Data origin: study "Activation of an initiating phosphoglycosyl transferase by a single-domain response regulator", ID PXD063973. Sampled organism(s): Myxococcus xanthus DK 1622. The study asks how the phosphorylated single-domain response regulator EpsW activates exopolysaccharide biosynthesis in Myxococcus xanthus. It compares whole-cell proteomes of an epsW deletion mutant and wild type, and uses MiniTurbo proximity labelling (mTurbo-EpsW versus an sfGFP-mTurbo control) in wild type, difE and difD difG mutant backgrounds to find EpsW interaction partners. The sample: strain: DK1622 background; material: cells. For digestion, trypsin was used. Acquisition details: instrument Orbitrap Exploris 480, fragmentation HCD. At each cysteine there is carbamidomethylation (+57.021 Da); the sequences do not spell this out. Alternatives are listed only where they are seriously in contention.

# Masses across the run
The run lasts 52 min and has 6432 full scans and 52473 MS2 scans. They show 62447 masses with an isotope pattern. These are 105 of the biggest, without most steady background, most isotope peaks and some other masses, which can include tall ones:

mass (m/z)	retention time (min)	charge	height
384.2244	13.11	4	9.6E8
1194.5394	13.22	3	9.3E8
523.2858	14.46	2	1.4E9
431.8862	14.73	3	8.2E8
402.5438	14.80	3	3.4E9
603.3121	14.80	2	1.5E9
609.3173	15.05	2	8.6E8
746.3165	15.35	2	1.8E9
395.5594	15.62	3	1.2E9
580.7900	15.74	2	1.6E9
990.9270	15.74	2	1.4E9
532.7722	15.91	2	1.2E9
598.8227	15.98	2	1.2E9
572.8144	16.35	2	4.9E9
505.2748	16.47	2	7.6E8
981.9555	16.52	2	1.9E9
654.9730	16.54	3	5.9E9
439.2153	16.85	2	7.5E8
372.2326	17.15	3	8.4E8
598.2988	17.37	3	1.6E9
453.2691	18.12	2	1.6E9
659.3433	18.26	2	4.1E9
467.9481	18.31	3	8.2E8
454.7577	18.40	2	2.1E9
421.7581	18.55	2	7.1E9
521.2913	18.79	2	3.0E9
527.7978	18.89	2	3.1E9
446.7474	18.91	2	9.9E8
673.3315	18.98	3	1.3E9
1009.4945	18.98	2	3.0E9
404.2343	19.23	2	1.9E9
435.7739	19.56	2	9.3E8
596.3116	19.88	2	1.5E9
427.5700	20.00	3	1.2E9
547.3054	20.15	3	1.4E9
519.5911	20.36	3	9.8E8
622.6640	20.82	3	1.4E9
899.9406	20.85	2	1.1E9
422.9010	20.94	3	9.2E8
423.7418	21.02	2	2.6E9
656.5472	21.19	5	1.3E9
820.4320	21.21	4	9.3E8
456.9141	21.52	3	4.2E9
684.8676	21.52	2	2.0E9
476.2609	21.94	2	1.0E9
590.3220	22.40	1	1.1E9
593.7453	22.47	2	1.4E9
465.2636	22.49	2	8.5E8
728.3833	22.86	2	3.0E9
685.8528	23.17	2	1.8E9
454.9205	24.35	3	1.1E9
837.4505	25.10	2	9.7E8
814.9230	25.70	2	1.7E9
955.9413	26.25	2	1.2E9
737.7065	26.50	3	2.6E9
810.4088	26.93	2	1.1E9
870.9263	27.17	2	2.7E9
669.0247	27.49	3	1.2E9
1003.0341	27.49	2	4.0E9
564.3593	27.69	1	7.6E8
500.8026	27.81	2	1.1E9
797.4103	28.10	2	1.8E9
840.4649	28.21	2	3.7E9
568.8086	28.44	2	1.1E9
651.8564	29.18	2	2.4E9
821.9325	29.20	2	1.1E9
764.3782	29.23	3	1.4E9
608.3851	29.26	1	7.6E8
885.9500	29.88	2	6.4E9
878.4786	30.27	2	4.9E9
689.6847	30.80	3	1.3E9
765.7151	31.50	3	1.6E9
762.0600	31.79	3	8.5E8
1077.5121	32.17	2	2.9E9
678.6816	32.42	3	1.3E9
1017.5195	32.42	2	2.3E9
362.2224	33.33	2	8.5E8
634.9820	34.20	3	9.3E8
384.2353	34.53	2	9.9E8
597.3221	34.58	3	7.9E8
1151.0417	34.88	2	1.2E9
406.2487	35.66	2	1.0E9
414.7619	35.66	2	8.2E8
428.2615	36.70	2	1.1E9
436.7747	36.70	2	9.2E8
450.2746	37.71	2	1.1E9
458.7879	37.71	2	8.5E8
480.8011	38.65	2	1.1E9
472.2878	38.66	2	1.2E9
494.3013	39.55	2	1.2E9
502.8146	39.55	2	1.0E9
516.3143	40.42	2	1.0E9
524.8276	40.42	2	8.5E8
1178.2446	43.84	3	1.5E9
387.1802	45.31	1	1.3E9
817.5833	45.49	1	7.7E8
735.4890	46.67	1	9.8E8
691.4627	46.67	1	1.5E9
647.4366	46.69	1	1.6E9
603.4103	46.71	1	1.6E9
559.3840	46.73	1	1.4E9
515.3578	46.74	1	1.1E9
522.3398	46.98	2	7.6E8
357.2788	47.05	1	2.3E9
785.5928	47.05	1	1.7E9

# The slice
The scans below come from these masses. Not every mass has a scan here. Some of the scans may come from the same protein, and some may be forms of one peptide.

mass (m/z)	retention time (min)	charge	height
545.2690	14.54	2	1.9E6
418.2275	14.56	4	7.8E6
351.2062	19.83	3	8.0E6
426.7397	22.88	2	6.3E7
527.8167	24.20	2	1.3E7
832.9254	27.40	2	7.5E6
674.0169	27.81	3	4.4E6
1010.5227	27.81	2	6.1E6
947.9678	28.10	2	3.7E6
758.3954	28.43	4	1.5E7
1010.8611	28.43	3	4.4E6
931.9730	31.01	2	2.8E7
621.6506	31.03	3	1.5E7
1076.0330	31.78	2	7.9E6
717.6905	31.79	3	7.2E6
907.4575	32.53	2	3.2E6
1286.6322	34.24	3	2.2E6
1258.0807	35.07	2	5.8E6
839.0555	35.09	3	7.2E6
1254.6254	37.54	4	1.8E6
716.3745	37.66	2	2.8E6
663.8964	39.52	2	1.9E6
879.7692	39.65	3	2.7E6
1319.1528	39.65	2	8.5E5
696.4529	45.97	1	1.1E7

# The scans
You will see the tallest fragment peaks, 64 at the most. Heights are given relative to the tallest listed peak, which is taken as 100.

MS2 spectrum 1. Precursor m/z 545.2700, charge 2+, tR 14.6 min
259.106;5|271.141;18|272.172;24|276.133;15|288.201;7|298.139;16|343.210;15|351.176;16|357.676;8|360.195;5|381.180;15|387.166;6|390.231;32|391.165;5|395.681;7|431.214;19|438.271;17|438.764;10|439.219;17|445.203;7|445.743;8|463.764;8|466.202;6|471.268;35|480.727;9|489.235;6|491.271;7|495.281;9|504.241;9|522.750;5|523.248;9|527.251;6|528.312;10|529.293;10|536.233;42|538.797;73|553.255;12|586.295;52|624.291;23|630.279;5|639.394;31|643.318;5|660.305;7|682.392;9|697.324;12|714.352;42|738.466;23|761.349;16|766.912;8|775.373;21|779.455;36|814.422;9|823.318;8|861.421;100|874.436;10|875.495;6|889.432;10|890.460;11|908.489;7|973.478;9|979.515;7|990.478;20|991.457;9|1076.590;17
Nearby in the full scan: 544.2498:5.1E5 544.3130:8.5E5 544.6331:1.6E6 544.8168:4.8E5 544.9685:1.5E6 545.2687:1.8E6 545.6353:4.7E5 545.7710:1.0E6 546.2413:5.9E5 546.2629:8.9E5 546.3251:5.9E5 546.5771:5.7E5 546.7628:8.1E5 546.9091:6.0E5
Fragment annotation: y2 (272.172), y3 (343.210), y4 (471.268), y5 (586.295), y6 (714.352), y6^2+ (357.676), y7 (861.421), y7^2+ (431.214), b4 (504.241), y6-NH3 (697.324)
Call: VEFQDQAPR (0.99)
From: TonB-dependent transporter Oar (oar, P38370)

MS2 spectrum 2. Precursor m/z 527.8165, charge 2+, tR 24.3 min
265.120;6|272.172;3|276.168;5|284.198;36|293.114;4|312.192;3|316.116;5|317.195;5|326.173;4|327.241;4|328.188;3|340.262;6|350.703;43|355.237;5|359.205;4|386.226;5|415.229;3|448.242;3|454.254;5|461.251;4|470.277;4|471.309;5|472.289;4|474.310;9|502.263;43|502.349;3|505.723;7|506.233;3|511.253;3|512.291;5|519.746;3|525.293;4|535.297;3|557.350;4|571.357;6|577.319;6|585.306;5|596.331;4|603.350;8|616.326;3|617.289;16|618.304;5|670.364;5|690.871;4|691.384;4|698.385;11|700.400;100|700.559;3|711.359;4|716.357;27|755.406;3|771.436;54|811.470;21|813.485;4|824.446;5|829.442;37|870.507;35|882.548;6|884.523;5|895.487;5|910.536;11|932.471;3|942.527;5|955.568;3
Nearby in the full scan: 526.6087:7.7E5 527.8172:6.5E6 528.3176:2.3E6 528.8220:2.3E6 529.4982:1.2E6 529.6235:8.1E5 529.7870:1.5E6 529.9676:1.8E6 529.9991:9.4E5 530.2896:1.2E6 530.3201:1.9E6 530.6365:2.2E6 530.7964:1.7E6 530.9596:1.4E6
Fragment annotation: y2 (272.172), y3 (359.205), y4 (472.289), y5 (571.357), y6 (700.400), y6^2+ (350.703), y7 (813.485), y8 (884.523), y9 (955.568), b4 (355.237), a4 (327.241)
Call: VAAIEVLSPR (0.99)
From: ATP-binding protein, ClpX family (MXAN_0540, Q1DEW4)

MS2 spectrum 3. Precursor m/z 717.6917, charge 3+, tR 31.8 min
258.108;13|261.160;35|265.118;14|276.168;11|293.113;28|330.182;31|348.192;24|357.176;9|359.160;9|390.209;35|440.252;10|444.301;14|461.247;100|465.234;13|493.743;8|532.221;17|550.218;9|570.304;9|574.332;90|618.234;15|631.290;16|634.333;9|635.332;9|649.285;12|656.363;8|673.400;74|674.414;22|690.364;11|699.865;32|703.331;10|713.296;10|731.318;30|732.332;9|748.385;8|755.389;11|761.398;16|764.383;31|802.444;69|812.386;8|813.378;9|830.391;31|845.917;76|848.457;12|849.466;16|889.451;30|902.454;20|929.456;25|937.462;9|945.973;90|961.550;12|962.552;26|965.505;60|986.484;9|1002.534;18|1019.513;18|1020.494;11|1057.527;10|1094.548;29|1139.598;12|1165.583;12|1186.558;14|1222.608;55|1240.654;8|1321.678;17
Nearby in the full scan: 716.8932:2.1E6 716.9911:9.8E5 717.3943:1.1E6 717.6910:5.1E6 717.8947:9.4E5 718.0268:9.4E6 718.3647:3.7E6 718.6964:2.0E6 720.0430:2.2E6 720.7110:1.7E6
Fragment annotation: y2 (276.168), y3 (390.209), y4 (461.247), y5 (574.332), y6 (673.400), y7 (802.444), y8 (965.505), y9 (1094.548), y10 (1165.583), y11 (1222.608), y12 (1321.678), y16^2+ (889.451), b6 (618.234), b7 (731.318), b8 (830.391), b9 (929.456), b10 (986.484), b11 (1057.527), b12 (1186.558), b8-H2O (812.386), a7 (703.331), int. GAE (258.108), int. EY-CO (265.118), int. EY (293.113), int. VGAE (357.176)
Call: AQSSDEIVVGAEYEVLANTR (0.99)
From: TonB-dependent transporter Oar (oar, P38370)

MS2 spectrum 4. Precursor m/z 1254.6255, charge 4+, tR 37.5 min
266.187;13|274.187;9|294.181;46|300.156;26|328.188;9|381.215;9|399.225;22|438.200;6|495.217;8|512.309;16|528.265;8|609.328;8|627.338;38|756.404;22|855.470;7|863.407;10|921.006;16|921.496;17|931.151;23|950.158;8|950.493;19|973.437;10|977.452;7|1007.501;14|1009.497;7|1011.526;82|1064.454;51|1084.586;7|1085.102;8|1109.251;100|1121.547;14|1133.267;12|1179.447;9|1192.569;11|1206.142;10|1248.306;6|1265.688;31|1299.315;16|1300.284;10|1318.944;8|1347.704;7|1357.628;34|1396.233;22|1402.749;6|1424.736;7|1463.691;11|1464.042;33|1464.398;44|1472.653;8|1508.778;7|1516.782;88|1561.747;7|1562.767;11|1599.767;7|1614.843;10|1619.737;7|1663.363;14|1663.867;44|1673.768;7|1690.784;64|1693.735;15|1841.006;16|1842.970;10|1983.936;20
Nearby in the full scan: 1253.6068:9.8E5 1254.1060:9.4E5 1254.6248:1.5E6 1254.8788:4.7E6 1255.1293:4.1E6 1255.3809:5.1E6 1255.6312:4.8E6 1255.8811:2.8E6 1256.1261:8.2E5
Fragment annotation: none made
Call: unassigned

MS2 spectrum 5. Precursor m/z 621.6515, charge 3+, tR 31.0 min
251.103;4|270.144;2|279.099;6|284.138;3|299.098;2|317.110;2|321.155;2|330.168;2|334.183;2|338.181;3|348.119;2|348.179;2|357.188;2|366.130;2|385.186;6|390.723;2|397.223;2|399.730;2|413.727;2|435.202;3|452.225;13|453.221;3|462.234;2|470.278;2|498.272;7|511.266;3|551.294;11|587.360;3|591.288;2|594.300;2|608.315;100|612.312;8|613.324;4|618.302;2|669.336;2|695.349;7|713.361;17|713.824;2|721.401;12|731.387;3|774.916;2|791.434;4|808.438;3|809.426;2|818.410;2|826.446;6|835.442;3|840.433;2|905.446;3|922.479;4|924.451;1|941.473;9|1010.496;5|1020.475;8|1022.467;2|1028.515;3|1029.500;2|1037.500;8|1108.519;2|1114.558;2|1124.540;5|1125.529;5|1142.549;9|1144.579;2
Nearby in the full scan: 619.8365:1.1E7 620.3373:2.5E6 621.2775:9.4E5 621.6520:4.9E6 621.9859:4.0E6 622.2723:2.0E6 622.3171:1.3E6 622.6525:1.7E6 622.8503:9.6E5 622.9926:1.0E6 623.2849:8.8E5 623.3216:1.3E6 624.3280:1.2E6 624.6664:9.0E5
Fragment annotation: y2 (338.181), y3 (452.225), y4 (551.294), y5 (608.315), y6 (721.401), y7 (835.442), y8 (922.479), y9 (1037.500), b3 (385.186), b4 (498.272), b5 (612.312), b6 (713.361), b7 (826.446), b8 (941.473), b9 (1028.515), b10 (1142.549), y2-NH3 (321.155), y3-NH3 (435.202), y5-NH3 (591.288), y7-NH3 (818.410), y8-NH3 (905.446), y9-NH3 (1020.475), b5-H2O (594.300), b6-H2O (695.349), b7-H2O (808.438), b7-NH3 (809.426), b8-NH3 (924.451), b9-H2O (1010.496), b10-H2O (1124.540), b10-NH3 (1125.529), a3 (357.188), a4 (470.278), a10 (1114.558), int. PW (284.138), int. DSN-H2O (299.098), int. DSN (317.110), int. TID (330.168), int. PWI (397.223), int. PWIN (511.266)
Call: TPWINTIDSNIGVNYR (0.99)
From: TonB-dependent transporter Oar (oar, P38370)

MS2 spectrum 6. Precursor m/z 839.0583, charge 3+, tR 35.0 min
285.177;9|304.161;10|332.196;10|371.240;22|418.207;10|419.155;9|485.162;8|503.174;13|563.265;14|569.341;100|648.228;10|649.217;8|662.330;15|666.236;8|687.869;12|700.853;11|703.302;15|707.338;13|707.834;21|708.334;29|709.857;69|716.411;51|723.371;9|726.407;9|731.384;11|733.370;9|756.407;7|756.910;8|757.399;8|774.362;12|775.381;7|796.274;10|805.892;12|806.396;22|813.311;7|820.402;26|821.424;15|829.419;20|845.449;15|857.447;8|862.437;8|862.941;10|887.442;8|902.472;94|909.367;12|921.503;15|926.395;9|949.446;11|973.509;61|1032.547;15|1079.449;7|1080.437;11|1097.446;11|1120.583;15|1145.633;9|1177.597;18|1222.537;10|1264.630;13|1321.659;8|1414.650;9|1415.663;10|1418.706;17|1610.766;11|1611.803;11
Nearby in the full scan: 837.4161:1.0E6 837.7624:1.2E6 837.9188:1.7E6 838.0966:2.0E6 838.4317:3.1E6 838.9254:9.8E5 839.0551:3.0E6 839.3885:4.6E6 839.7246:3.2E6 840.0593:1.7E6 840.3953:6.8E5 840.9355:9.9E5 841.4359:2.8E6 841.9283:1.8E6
Fragment annotation: y3 (371.240), y5 (569.341), y5^2+ (285.177), y6 (716.411), y7 (845.449), y8 (902.472), y9 (973.509), y10 (1120.583), y11 (1177.597), y12 (1264.630), y13 (1321.659), y14 (1418.706), y14^2+ (709.857), b5 (503.174), b6 (666.236), b7 (813.311), b8 (926.395), b10 (1097.446), y14-H2O^2+ (700.853), b5-H2O (485.162), b6-H2O (648.228), b6-NH3 (649.217), b7-NH3 (796.274), b8-NH3 (909.367), b10-H2O (1079.449), b10-NH3 (1080.437)
Call: DDGNTYFLGNPGSGFAGEFPTPVR (0.99)
From: TonB-dependent transporter Oar (oar, P38370)

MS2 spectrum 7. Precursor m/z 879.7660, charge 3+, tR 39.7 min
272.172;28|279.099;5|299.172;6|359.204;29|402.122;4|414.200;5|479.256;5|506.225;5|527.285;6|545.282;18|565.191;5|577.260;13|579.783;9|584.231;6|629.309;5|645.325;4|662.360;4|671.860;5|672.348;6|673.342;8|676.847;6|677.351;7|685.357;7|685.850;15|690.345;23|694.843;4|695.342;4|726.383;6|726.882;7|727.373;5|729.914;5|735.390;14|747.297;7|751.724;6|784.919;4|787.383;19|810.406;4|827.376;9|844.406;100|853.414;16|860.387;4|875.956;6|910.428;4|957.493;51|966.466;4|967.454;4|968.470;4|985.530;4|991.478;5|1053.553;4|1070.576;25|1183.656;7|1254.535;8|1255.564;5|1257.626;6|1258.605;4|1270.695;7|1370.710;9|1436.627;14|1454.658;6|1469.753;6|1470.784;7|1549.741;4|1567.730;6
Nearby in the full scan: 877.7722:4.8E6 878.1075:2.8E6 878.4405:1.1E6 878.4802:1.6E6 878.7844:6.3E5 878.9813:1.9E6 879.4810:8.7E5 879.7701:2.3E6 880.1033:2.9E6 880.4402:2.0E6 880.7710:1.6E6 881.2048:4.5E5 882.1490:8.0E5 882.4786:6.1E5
Fragment annotation: y2 (272.172), y3 (359.204), y4 (545.282), y5 (673.342), y6 (787.383), y7 (844.406), y8 (957.493), y8^2+ (479.256), y9 (1070.576), y10 (1183.656), y11 (1270.695), b2 (279.099), b4 (506.225), b5 (577.260), b6 (690.345), b7 (853.414), b8 (910.428), b9 (967.454), b12 (1254.535), b14 (1454.658), b15 (1567.730), y7-NH3 (827.376), y7-NH3^2+ (414.200), y9-NH3 (1053.553), y9-NH3^2+ (527.285), b14-H2O (1436.627), b15-H2O (1549.741), int. VQA (299.172)
Call: YDVQALYGGN[Deamidated]GDLSLLLGNQWSPR (0.95)
From: TonB-dependent transporter Oar (oar, P38370)

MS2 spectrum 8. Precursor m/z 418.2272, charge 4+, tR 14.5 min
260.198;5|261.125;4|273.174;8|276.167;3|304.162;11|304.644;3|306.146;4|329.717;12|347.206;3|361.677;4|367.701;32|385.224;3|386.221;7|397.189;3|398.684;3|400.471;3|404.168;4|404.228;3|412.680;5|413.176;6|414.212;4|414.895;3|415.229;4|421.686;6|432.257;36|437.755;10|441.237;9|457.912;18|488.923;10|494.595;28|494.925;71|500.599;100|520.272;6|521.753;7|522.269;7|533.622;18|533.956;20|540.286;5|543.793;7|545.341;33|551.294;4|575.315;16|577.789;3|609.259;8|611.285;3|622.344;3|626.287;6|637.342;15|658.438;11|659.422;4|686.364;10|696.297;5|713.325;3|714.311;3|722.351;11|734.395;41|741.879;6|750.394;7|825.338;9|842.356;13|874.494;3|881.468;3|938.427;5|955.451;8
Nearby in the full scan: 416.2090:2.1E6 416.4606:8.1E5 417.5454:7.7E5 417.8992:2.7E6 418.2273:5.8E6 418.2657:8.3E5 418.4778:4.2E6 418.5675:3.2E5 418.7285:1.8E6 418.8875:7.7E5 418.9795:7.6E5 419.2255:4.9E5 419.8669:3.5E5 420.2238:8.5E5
Fragment annotation: y2 (304.162), y3 (432.257), y4 (545.341), y4^2+ (273.174), y5^2+ (329.717), y7 (874.494), y7^2+ (437.755), y9^2+ (543.793), y10^3+ (414.895), y11^2+ (686.364), y11^3+ (457.912), y12^2+ (750.394), y12^3+ (500.599), y13^3+ (533.622), y13^4+ (400.471), y3-NH3 (415.229), y12-NH3^2+ (741.879), int. QER (414.212), y13^3+ M+1 (533.956)
Call: AVQERPDSELLKER (0.99)
From: Tetratricopeptide repeat protein (MXAN_4015, Q1D578)
Probably mixed in: IVSAFPPHQQK (3+, m/z 417.90): y4 (540.286), y5 (637.342), y6 (734.395), y7 (881.468)

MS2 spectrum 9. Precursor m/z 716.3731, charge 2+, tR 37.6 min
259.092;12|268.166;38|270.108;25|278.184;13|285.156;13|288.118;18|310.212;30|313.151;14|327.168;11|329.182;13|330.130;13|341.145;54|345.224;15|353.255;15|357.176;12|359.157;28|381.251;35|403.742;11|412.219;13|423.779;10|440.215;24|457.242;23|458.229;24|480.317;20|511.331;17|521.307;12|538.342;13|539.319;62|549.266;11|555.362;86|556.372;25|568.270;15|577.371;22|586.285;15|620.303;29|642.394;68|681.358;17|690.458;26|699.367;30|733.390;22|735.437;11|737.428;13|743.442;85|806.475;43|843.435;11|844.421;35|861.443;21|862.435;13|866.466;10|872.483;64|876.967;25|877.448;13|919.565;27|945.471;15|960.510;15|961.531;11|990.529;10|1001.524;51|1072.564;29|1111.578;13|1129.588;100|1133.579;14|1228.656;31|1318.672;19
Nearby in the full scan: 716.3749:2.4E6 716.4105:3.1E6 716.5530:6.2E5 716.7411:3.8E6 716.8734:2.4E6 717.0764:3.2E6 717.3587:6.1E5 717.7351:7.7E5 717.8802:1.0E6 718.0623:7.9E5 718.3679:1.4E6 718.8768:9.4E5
Fragment annotation: none made
Call: no reliable match
Part of the spectrum fits: TGAPIVPVAIVGAEETSPLLGR (3+, m/z 716.41): b4 (327.168), y3 (345.224), b6 (539.319), y5 (555.362), y6 (642.394), b8 (735.437), y7 (743.442), b9 (806.475), y8 (872.483), b10 (919.565), y9 (1001.524), y10 (1072.564), y11 (1129.588), y12 (1228.656)

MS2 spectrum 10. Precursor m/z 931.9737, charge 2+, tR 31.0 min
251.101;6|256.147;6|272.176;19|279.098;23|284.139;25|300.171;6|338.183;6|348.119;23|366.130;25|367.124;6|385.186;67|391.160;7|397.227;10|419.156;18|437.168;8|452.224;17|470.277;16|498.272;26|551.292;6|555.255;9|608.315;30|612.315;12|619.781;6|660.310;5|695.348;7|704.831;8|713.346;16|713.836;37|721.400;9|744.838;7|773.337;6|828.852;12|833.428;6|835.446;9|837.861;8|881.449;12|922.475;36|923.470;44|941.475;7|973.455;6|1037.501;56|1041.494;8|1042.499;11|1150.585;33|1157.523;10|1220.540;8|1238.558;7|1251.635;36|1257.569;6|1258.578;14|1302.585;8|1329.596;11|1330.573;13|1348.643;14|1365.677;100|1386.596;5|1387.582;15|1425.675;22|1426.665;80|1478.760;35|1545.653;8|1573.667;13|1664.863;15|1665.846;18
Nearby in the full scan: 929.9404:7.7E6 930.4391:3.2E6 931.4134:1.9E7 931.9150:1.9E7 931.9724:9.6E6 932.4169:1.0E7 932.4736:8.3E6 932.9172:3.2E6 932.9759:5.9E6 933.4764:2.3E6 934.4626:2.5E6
The same neutral mass as scan 5, in a different charge state and at about the same time. Shared peaks include that scan's y2, y3, y4, y5, y6, y7, y8 and y9.
Fragment annotation: y2 (338.183), y3 (452.224), y4 (551.292), y5 (608.315), y6 (721.400), y7 (835.446), y8 (922.475), y9 (1037.501), y10 (1150.585), y11 (1251.635), y12 (1365.677), y13 (1478.760), y15^2+ (881.449), b3 (385.186), b4 (498.272), b5 (612.315), b8 (941.475), y12-NH3 (1348.643), b6-H2O (695.348), a4 (470.277), int. PW-CO (256.147), int. WI-CO (272.176), int. PW (284.139), int. WI (300.171), int. PWI (397.227)
Call: TPWINTIDSNIGVNYR (0.99)
From: TonB-dependent transporter Oar (oar, P38370)

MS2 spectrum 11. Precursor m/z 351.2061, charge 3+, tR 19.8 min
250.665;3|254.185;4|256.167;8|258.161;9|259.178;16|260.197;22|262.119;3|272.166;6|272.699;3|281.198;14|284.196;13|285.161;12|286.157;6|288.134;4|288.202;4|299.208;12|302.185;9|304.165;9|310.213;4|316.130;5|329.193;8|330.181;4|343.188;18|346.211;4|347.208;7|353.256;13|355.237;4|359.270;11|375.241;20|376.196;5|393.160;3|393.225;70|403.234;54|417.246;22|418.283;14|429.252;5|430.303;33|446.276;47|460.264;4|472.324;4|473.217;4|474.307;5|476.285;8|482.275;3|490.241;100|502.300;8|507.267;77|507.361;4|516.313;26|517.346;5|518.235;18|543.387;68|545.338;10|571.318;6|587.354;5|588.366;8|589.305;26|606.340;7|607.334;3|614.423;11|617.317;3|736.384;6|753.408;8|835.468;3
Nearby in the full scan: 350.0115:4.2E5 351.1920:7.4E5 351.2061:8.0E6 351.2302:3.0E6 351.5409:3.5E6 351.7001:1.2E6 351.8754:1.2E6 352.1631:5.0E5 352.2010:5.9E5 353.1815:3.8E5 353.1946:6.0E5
Fragment annotation: y3 (393.225), y4 (507.267), y5 (606.340), y6 (753.408), b3 (299.208), b4 (446.276), b5 (545.338), y3-NH3 (376.196), y4-NH3 (490.241), y5-NH3 (589.305), y6-NH3 (736.384), y8-NH3^2+ (482.275), b3-H2O (281.198), b4-NH3 (429.252), a4 (418.283), int. NF (262.119), int. VFV (346.211), int. KVF (375.241), int. KVFV (474.307)
Call: AKVFVNFAR (0.98)
From: TonB-dependent transporter Oar (oar, P38370)

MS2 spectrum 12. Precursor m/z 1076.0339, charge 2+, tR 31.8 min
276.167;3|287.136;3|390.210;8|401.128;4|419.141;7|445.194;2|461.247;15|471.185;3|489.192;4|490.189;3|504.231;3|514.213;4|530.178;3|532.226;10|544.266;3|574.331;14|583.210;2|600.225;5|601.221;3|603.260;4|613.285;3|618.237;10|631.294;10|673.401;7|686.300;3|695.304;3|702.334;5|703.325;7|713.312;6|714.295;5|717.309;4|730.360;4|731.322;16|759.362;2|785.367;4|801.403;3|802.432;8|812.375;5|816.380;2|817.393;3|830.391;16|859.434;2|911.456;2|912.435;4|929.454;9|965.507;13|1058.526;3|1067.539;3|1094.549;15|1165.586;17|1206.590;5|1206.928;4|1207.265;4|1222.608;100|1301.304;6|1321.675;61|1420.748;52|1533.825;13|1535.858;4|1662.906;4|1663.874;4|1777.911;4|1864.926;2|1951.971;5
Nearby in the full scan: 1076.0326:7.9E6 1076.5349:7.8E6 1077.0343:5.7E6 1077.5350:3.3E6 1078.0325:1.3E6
Same neutral mass as scan 3, at another charge and at about the same time. Shared peaks include scan 3's y4, y5, y6, y8, y9, y10, y11 and y12.
Fragment annotation: y2 (276.167), y3 (390.210), y4 (461.247), y5 (574.331), y6 (673.401), y8 (965.507), y9 (1094.549), y10 (1165.586), y11 (1222.608), y12 (1321.675), y13 (1420.748), y14 (1533.825), y16 (1777.911), y17 (1864.926), y18 (1951.971), b3 (287.136), b5 (489.192), b6 (618.237), b7 (731.322), b8 (830.391), b9 (929.454), b5-H2O (471.185), b6-H2O (600.225), b7-H2O (713.312), b7-NH3 (714.295), b8-H2O (812.375), b9-H2O (911.456), b9-NH3 (912.435), a7 (703.325), int. SSDE (419.141), int. SDEI (445.194)
Call: AQSSDEIVVGAEYEVLANTR (0.99)
From: TonB-dependent transporter Oar (oar, P38370)

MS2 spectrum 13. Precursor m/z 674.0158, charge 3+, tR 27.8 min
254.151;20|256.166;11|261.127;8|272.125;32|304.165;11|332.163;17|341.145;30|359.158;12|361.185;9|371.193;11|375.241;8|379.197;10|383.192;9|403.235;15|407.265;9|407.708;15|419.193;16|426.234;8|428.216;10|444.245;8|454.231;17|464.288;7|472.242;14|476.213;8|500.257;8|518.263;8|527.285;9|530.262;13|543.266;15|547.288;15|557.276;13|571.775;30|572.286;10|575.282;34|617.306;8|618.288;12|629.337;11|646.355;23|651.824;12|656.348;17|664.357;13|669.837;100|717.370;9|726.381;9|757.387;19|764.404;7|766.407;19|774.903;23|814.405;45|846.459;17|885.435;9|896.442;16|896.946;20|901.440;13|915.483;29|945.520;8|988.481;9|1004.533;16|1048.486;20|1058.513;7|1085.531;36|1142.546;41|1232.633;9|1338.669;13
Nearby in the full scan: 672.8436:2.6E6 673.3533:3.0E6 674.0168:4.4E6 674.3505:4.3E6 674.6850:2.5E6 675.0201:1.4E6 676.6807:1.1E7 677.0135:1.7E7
Fragment annotation: y2 (304.165), y3 (361.185), y5 (618.288), y7 (814.405), y7^2+ (407.708), y8 (901.440), y9 (988.481), y10 (1085.531), y10^2+ (543.266), y11 (1142.546), y11^2+ (571.775), y13 (1338.669), y13^2+ (669.837), y14^2+ (726.381), y15^2+ (774.903), b3 (272.125), b4 (359.158), b5 (472.242), y14-H2O^2+ (717.370), b4-H2O (341.145), b5-H2O (454.231), a5 (444.245), int. PVG (254.151), int. SSPV (371.193), int. PLPV (407.265), int. PLPVG (464.288)
Call: AEASIPLPVGPSSPVQEGER (0.99)
From: Tetratricopeptide repeat protein (MXAN_4015, Q1D578)

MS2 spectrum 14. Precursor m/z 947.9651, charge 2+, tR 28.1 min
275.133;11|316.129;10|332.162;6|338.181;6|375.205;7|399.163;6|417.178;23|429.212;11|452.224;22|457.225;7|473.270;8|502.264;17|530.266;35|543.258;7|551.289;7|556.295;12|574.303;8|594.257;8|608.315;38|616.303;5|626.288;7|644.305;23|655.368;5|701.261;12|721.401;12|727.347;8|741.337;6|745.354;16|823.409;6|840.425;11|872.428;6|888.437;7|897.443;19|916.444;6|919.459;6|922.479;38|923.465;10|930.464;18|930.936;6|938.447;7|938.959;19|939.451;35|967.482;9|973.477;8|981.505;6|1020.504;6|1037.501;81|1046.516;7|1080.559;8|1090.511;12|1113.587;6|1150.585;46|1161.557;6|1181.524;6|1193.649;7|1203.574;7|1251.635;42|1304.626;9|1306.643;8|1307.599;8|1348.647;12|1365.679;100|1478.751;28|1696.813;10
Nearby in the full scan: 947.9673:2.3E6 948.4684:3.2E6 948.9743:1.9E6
Against scan 10, this peptide measures about 31.98 Da heavier. Recurring here: that scan's y5, y6, y8, y9, y10, y11, y12 and y13. Moved by the same mass, divided by the ion's charge: scan 10's b3 to 417.178, b4 to 530.266, b5 to 644.305, b8 to 973.477, y15^2+ to 897.443.
Fragment annotation: y2 (338.181), y3 (452.224), y4 (551.289), y5 (608.315), y6 (721.401), y8 (922.479), y9 (1037.501), y10 (1150.585), y11 (1251.635), y12 (1365.679), y13 (1478.751), y14 (1696.813), y15^2+ (897.443), b3 (417.178), b4 (530.266), b5 (644.305), b6 (745.354), b8 (973.477), y12-NH3 (1348.647), y15-H2O^2+ (888.437), b3-H2O (399.163), b5-H2O (626.288), b6-H2O (727.347), b7-H2O (840.425), a4 (502.264), precursor-H2O^2+ (938.959), precursor-NH3^2+ (939.451), int. PW[Dioxidation] (316.129), int. W[Dioxidation]I (332.162), int. PW[Dioxidation]I (429.212), int. PW[Dioxidation]IN (543.258)
Call: TPW[Dioxidation]INTIDSNIGVNYR (0.90)
From: TonB-dependent transporter Oar (oar, P38370)

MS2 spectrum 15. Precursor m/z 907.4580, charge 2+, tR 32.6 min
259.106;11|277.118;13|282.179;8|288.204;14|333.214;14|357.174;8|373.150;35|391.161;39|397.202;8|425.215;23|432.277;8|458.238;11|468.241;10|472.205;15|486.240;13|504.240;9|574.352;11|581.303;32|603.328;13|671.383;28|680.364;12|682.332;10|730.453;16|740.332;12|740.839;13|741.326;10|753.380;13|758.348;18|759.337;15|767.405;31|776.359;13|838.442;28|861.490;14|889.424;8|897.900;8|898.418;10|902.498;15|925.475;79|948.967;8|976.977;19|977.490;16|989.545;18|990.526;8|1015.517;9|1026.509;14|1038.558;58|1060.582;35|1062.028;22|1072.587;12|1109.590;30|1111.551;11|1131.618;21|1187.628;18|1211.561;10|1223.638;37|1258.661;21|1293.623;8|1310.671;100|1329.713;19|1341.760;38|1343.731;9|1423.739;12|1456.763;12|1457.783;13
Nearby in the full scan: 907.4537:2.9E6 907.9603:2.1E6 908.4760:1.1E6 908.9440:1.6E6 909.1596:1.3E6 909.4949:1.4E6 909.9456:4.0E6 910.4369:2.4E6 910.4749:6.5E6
Fragment annotation: y3 (425.215), y5 (581.303), y7 (767.405), y8 (838.442), y9 (925.475), y10 (1038.558), y11 (1109.590), y12 (1223.638), y13 (1310.671), b2 (277.118), b3 (391.161), b7 (776.359), b2-H2O (259.106), b3-H2O (373.150), b4-H2O (486.240), b7-H2O (758.348), b7-NH3 (759.337)
Call: EFNISNALSASVGVSYR (0.99)
From: TonB-dependent transporter Oar (oar, P38370)
Probably mixed in: DLQDPLAAQMGVAAVVSK (2+, m/z 906.98): y3 (333.214), b3 (357.174), b4 (472.205), y6 (574.352), b7 (753.380), y9 (861.490), y10 (989.545), y11 (1060.582), y12 (1131.618), y14 (1341.760)

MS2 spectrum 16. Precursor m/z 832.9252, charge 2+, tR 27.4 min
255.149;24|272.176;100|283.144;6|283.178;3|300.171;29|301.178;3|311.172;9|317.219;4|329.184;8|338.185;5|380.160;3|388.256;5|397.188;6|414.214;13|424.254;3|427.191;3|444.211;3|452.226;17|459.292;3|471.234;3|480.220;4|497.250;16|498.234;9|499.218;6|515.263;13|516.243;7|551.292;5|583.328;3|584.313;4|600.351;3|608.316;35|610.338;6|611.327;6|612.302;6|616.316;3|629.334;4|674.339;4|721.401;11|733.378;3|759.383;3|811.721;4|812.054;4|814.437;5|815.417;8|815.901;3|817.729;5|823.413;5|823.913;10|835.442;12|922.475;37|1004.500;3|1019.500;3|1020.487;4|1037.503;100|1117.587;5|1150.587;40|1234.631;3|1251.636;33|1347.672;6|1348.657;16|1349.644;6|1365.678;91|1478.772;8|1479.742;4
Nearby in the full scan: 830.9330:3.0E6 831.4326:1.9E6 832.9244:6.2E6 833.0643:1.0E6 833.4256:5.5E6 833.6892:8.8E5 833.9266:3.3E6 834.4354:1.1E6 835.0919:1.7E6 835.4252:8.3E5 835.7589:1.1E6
Compared with scan 5, this peptide measures about 198.10 Da lighter. The peaks in common include scan 5's y2, y3, y4, y5, y6, y7, y8 and y9. Moved by the same mass: that scan's b4 to 300.171 (b2 here), b5 to 414.214 (b3 here), b6 to 515.263 (b4 here).
Fragment annotation: y2 (338.185), y3 (452.226), y4 (551.292), y5 (608.316), y6 (721.401), y7 (835.442), y8 (922.475), y9 (1037.503), y10 (1150.587), y11 (1251.636), y12 (1365.678), y13 (1478.772), b2 (300.171), b3 (414.214), b4 (515.263), y9-H2O (1019.500), y12-H2O (1347.672), y12-NH3 (1348.657), y12-H2O^2+ (674.339), b3-NH3 (397.188), b4-H2O (497.250), b4-NH3 (498.234), b5-H2O (610.338), a2 (272.176), precursor-H2O^2+ (823.913), int. INT-H2O (311.172), int. INT (329.184), int. NTID (444.211)
Call: WINTIDSNIGVNYR (0.99)
From: TonB-dependent transporter Oar (oar, P38370)

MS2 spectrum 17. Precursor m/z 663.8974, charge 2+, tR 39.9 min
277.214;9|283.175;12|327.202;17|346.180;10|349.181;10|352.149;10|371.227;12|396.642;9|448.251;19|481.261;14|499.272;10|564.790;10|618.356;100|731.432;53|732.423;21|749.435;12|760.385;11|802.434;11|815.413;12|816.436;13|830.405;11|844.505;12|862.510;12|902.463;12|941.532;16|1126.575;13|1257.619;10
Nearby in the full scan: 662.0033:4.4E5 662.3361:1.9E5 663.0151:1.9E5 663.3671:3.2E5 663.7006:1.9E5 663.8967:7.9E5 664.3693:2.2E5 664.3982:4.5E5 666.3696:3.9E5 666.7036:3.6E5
Fragment annotation: none made
Call: unassigned

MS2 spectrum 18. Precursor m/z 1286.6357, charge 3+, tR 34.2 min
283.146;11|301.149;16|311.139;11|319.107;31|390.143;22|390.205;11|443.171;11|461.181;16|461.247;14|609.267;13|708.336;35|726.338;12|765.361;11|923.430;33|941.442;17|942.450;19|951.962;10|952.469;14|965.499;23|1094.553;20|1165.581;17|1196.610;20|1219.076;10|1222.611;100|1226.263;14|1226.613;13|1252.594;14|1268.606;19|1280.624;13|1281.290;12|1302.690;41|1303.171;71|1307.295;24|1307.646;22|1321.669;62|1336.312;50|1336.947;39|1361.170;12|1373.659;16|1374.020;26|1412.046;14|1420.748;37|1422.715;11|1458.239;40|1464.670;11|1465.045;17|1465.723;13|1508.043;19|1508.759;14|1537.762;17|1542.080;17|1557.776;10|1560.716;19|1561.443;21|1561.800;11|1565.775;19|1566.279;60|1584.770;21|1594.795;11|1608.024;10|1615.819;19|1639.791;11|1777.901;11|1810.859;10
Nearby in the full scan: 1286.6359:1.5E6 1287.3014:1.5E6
Fragment annotation: y3 (390.205), y4 (461.247), y8 (965.499), y9 (1094.553), y10 (1165.581), y11 (1222.611), y12 (1321.669), y13 (1420.748), y16 (1777.901), y24^2+ (1303.171), y29^2+ (1537.762), y30^2+ (1566.279), y31^2+ (1615.819), b2 (311.139), b7 (726.338), b10 (941.442), b13 (1252.594), b15 (1464.670), b24^2+ (1219.076), b25^2+ (1268.606), y30-NH3^2+ (1557.776), b6-H2O (609.267), b7-H2O (708.336), b8-H2O (765.361), b10-H2O (923.430), b28-NH3^2+ (1373.659), a2 (283.146), precursor-NH3^3+ (1280.624), b10 M+1 (942.450)
Call: FYTGGTVGGTPVDPDIKAQ[Deamidated]SSDEIVVGAEYEVLANTR with an M+1 precursor (0.55); else FYTGGTVGGTPVDPDIKAQSSDEIVVGAEYEVLANTR with an M+2 precursor (0.30)
A deamidated peptide is hard to tell from a heavier isotope of the unmodified one.
From: TonB-dependent transporter Oar (oar, P38370)

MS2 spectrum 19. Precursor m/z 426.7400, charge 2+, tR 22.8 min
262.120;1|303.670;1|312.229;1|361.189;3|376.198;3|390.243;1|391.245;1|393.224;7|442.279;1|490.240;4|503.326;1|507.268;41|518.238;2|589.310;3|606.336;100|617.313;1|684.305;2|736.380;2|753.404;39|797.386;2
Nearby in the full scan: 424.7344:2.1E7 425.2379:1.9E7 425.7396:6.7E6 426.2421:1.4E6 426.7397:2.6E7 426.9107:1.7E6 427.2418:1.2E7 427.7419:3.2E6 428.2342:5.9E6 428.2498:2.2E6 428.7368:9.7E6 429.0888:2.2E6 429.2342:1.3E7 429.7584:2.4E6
Compared with scan 11, this peptide measures about 199.13 Da lighter. Shared peaks include scan 11's y3, y4, y5 and y6.
Fragment annotation: y3 (393.224), y4 (507.268), y5 (606.336), y5^2+ (303.670), y6 (753.404), y3-NH3 (376.198), y4-NH3 (490.240), y6-NH3 (736.380), b5-H2O (589.310), int. NF (262.120), int. FVN (361.189)
Call: VFVNFAR (0.99)
From: TonB-dependent transporter Oar (oar, P38370)

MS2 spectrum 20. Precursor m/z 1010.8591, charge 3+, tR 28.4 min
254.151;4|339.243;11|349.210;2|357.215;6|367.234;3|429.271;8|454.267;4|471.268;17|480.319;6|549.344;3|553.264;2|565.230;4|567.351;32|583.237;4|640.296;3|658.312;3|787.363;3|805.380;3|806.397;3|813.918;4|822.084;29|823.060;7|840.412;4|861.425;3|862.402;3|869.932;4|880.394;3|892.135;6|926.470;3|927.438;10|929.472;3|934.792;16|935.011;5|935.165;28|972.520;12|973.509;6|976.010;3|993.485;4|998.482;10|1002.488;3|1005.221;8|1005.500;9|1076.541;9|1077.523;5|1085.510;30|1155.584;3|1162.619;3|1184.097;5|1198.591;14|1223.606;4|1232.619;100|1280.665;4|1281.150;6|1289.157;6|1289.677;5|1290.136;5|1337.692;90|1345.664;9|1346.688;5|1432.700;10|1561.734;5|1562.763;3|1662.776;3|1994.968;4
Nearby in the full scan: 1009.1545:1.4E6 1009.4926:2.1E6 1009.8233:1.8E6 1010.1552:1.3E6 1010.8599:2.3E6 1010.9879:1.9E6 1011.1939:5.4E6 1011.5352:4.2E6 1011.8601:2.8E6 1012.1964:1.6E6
Fragment annotation: y4 (471.268), y7 (861.425), y14^2+ (813.918), y19^2+ (1076.541), y21^2+ (1155.584), y22^2+ (1184.097), y23^2+ (1232.619), y24^2+ (1289.157), y25^2+ (1337.692), y27^3+ (972.520), b3 (357.215), b4 (454.267), b5 (567.351), b12 (1162.619), b24^2+ (1280.665), y15-NH3^2+ (869.932), y16-NH3^2+ (926.470), y23-H2O^2+ (1223.606), b5-H2O (549.344), int. IKP (339.243), int. PADLEN (640.296)
Call: DIKPIPGGTPADLENLPGRVEFQDQAPR (0.90)
From: TonB-dependent transporter Oar (oar, P38370)
Probably mixed in: ASLSTESFISASSFQETTK (2+, m/z 1010.99): y3 (349.210), y7 (840.412), y9 (998.482), y10 (1085.510), y12 (1345.664), y13 (1432.700), y14 (1561.734)

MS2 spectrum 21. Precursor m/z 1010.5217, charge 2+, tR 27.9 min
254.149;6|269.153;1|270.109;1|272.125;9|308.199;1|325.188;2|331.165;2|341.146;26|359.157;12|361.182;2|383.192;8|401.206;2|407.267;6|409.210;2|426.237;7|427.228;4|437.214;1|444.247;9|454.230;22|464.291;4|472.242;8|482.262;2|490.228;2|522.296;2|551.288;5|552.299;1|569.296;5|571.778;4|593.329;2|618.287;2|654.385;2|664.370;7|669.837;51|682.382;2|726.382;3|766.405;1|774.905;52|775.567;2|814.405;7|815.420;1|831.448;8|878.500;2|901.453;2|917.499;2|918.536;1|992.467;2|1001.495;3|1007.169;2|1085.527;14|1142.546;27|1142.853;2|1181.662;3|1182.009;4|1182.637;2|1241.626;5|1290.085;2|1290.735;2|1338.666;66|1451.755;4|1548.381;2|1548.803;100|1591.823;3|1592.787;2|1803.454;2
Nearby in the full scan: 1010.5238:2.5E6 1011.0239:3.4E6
Same neutral mass as scan 13, at another charge and at about the same time. Recurring here: scan 13's y7, y10, y11, y11^2+, y13, y13^2+, y14^2+ and y15^2+.
Fragment annotation: y3 (361.182), y4 (490.228), y5 (618.287), y7 (814.405), y10 (1085.527), y11 (1142.546), y11^2+ (571.778), y12 (1241.626), y13 (1338.666), y13^2+ (669.837), y14 (1451.755), y14^2+ (726.382), y15 (1548.803), y15^2+ (774.905), y16^2+ (831.448), b3 (272.125), b4 (359.157), b5 (472.242), b6 (569.296), b7 (682.382), b9 (878.500), b4-H2O (341.146), b5-H2O (454.230), b6-H2O (551.288), b7-H2O (664.370), a4 (331.165), a5 (444.247), a7 (654.385), int. PVG (254.149), int. PLP (308.199), int. PVQ (325.188), int. EASI (401.206), int. PLPV (407.267), int. PLPVG (464.291)
Call: AEASIPLPVGPSSPVQEGER (0.99)
From: Tetratricopeptide repeat protein (MXAN_4015, Q1D578)

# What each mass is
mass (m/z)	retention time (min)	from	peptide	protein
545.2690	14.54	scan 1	VEFQDQAPR	oar
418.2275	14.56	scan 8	AVQERPDSELLKER	Tetratricopeptide repeat protein (Q1D578)
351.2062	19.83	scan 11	AKVFVNFAR	oar
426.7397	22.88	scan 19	VFVNFAR	oar
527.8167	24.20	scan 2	VAAIEVLSPR	ATP-binding protein, ClpX family (Q1DEW4)
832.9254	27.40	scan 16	WINTIDSNIGVNYR	oar
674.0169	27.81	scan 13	AEASIPLPVGPSSPVQEGER	Tetratricopeptide repeat protein (Q1D578)
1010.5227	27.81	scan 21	AEASIPLPVGPSSPVQEGER	Tetratricopeptide repeat protein (Q1D578)
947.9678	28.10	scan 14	TPW[Dioxidation]INTIDSNIGVNYR	oar
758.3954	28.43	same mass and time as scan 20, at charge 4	DIKPIPGGTPADLENLPGRVEFQDQAPR	oar
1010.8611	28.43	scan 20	DIKPIPGGTPADLENLPGRVEFQDQAPR	oar
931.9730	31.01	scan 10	TPWINTIDSNIGVNYR	oar
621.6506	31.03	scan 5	TPWINTIDSNIGVNYR	oar
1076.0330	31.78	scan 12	AQSSDEIVVGAEYEVLANTR	oar
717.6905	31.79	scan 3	AQSSDEIVVGAEYEVLANTR	oar
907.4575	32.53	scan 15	EFNISNALSASVGVSYR	oar
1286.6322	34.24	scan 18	FYTGGTVGGTPVDPDIKAQ[Deamidated]SSDEIVVGAEYEVLANTR with an M+1 precursor (uncertain)	oar
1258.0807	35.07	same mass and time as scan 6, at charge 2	DDGNTYFLGNPGSGFAGEFPTPVR	oar
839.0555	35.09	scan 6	DDGNTYFLGNPGSGFAGEFPTPVR	oar
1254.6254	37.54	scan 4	not assigned	-
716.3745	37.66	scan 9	not assigned	-
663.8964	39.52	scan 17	not assigned	-
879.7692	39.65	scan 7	YDVQALYGGN[Deamidated]GDLSLLLGNQWSPR	oar
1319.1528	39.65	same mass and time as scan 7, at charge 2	YDVQALYGGN[Deamidated]GDLSLLLGNQWSPR	oar
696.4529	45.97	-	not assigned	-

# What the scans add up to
- Scans 1, 3, 5, 6, 7, 10, 11, 12, 14, 15, 16, 18, 19 and 20: 11 peptides of TonB-dependent transporter Oar (oar, P38370). These scans cover residues 633-656, 669-677, 745-781, 801-824, 903-919, 951-966 and 999-1026 of its 1061 residues.
- Scans 8, 13 and 21: 2 peptides of Tetratricopeptide repeat protein (MXAN_4015, Q1D578). These scans cover residues 66-85 and 102-115 of its 160 residues.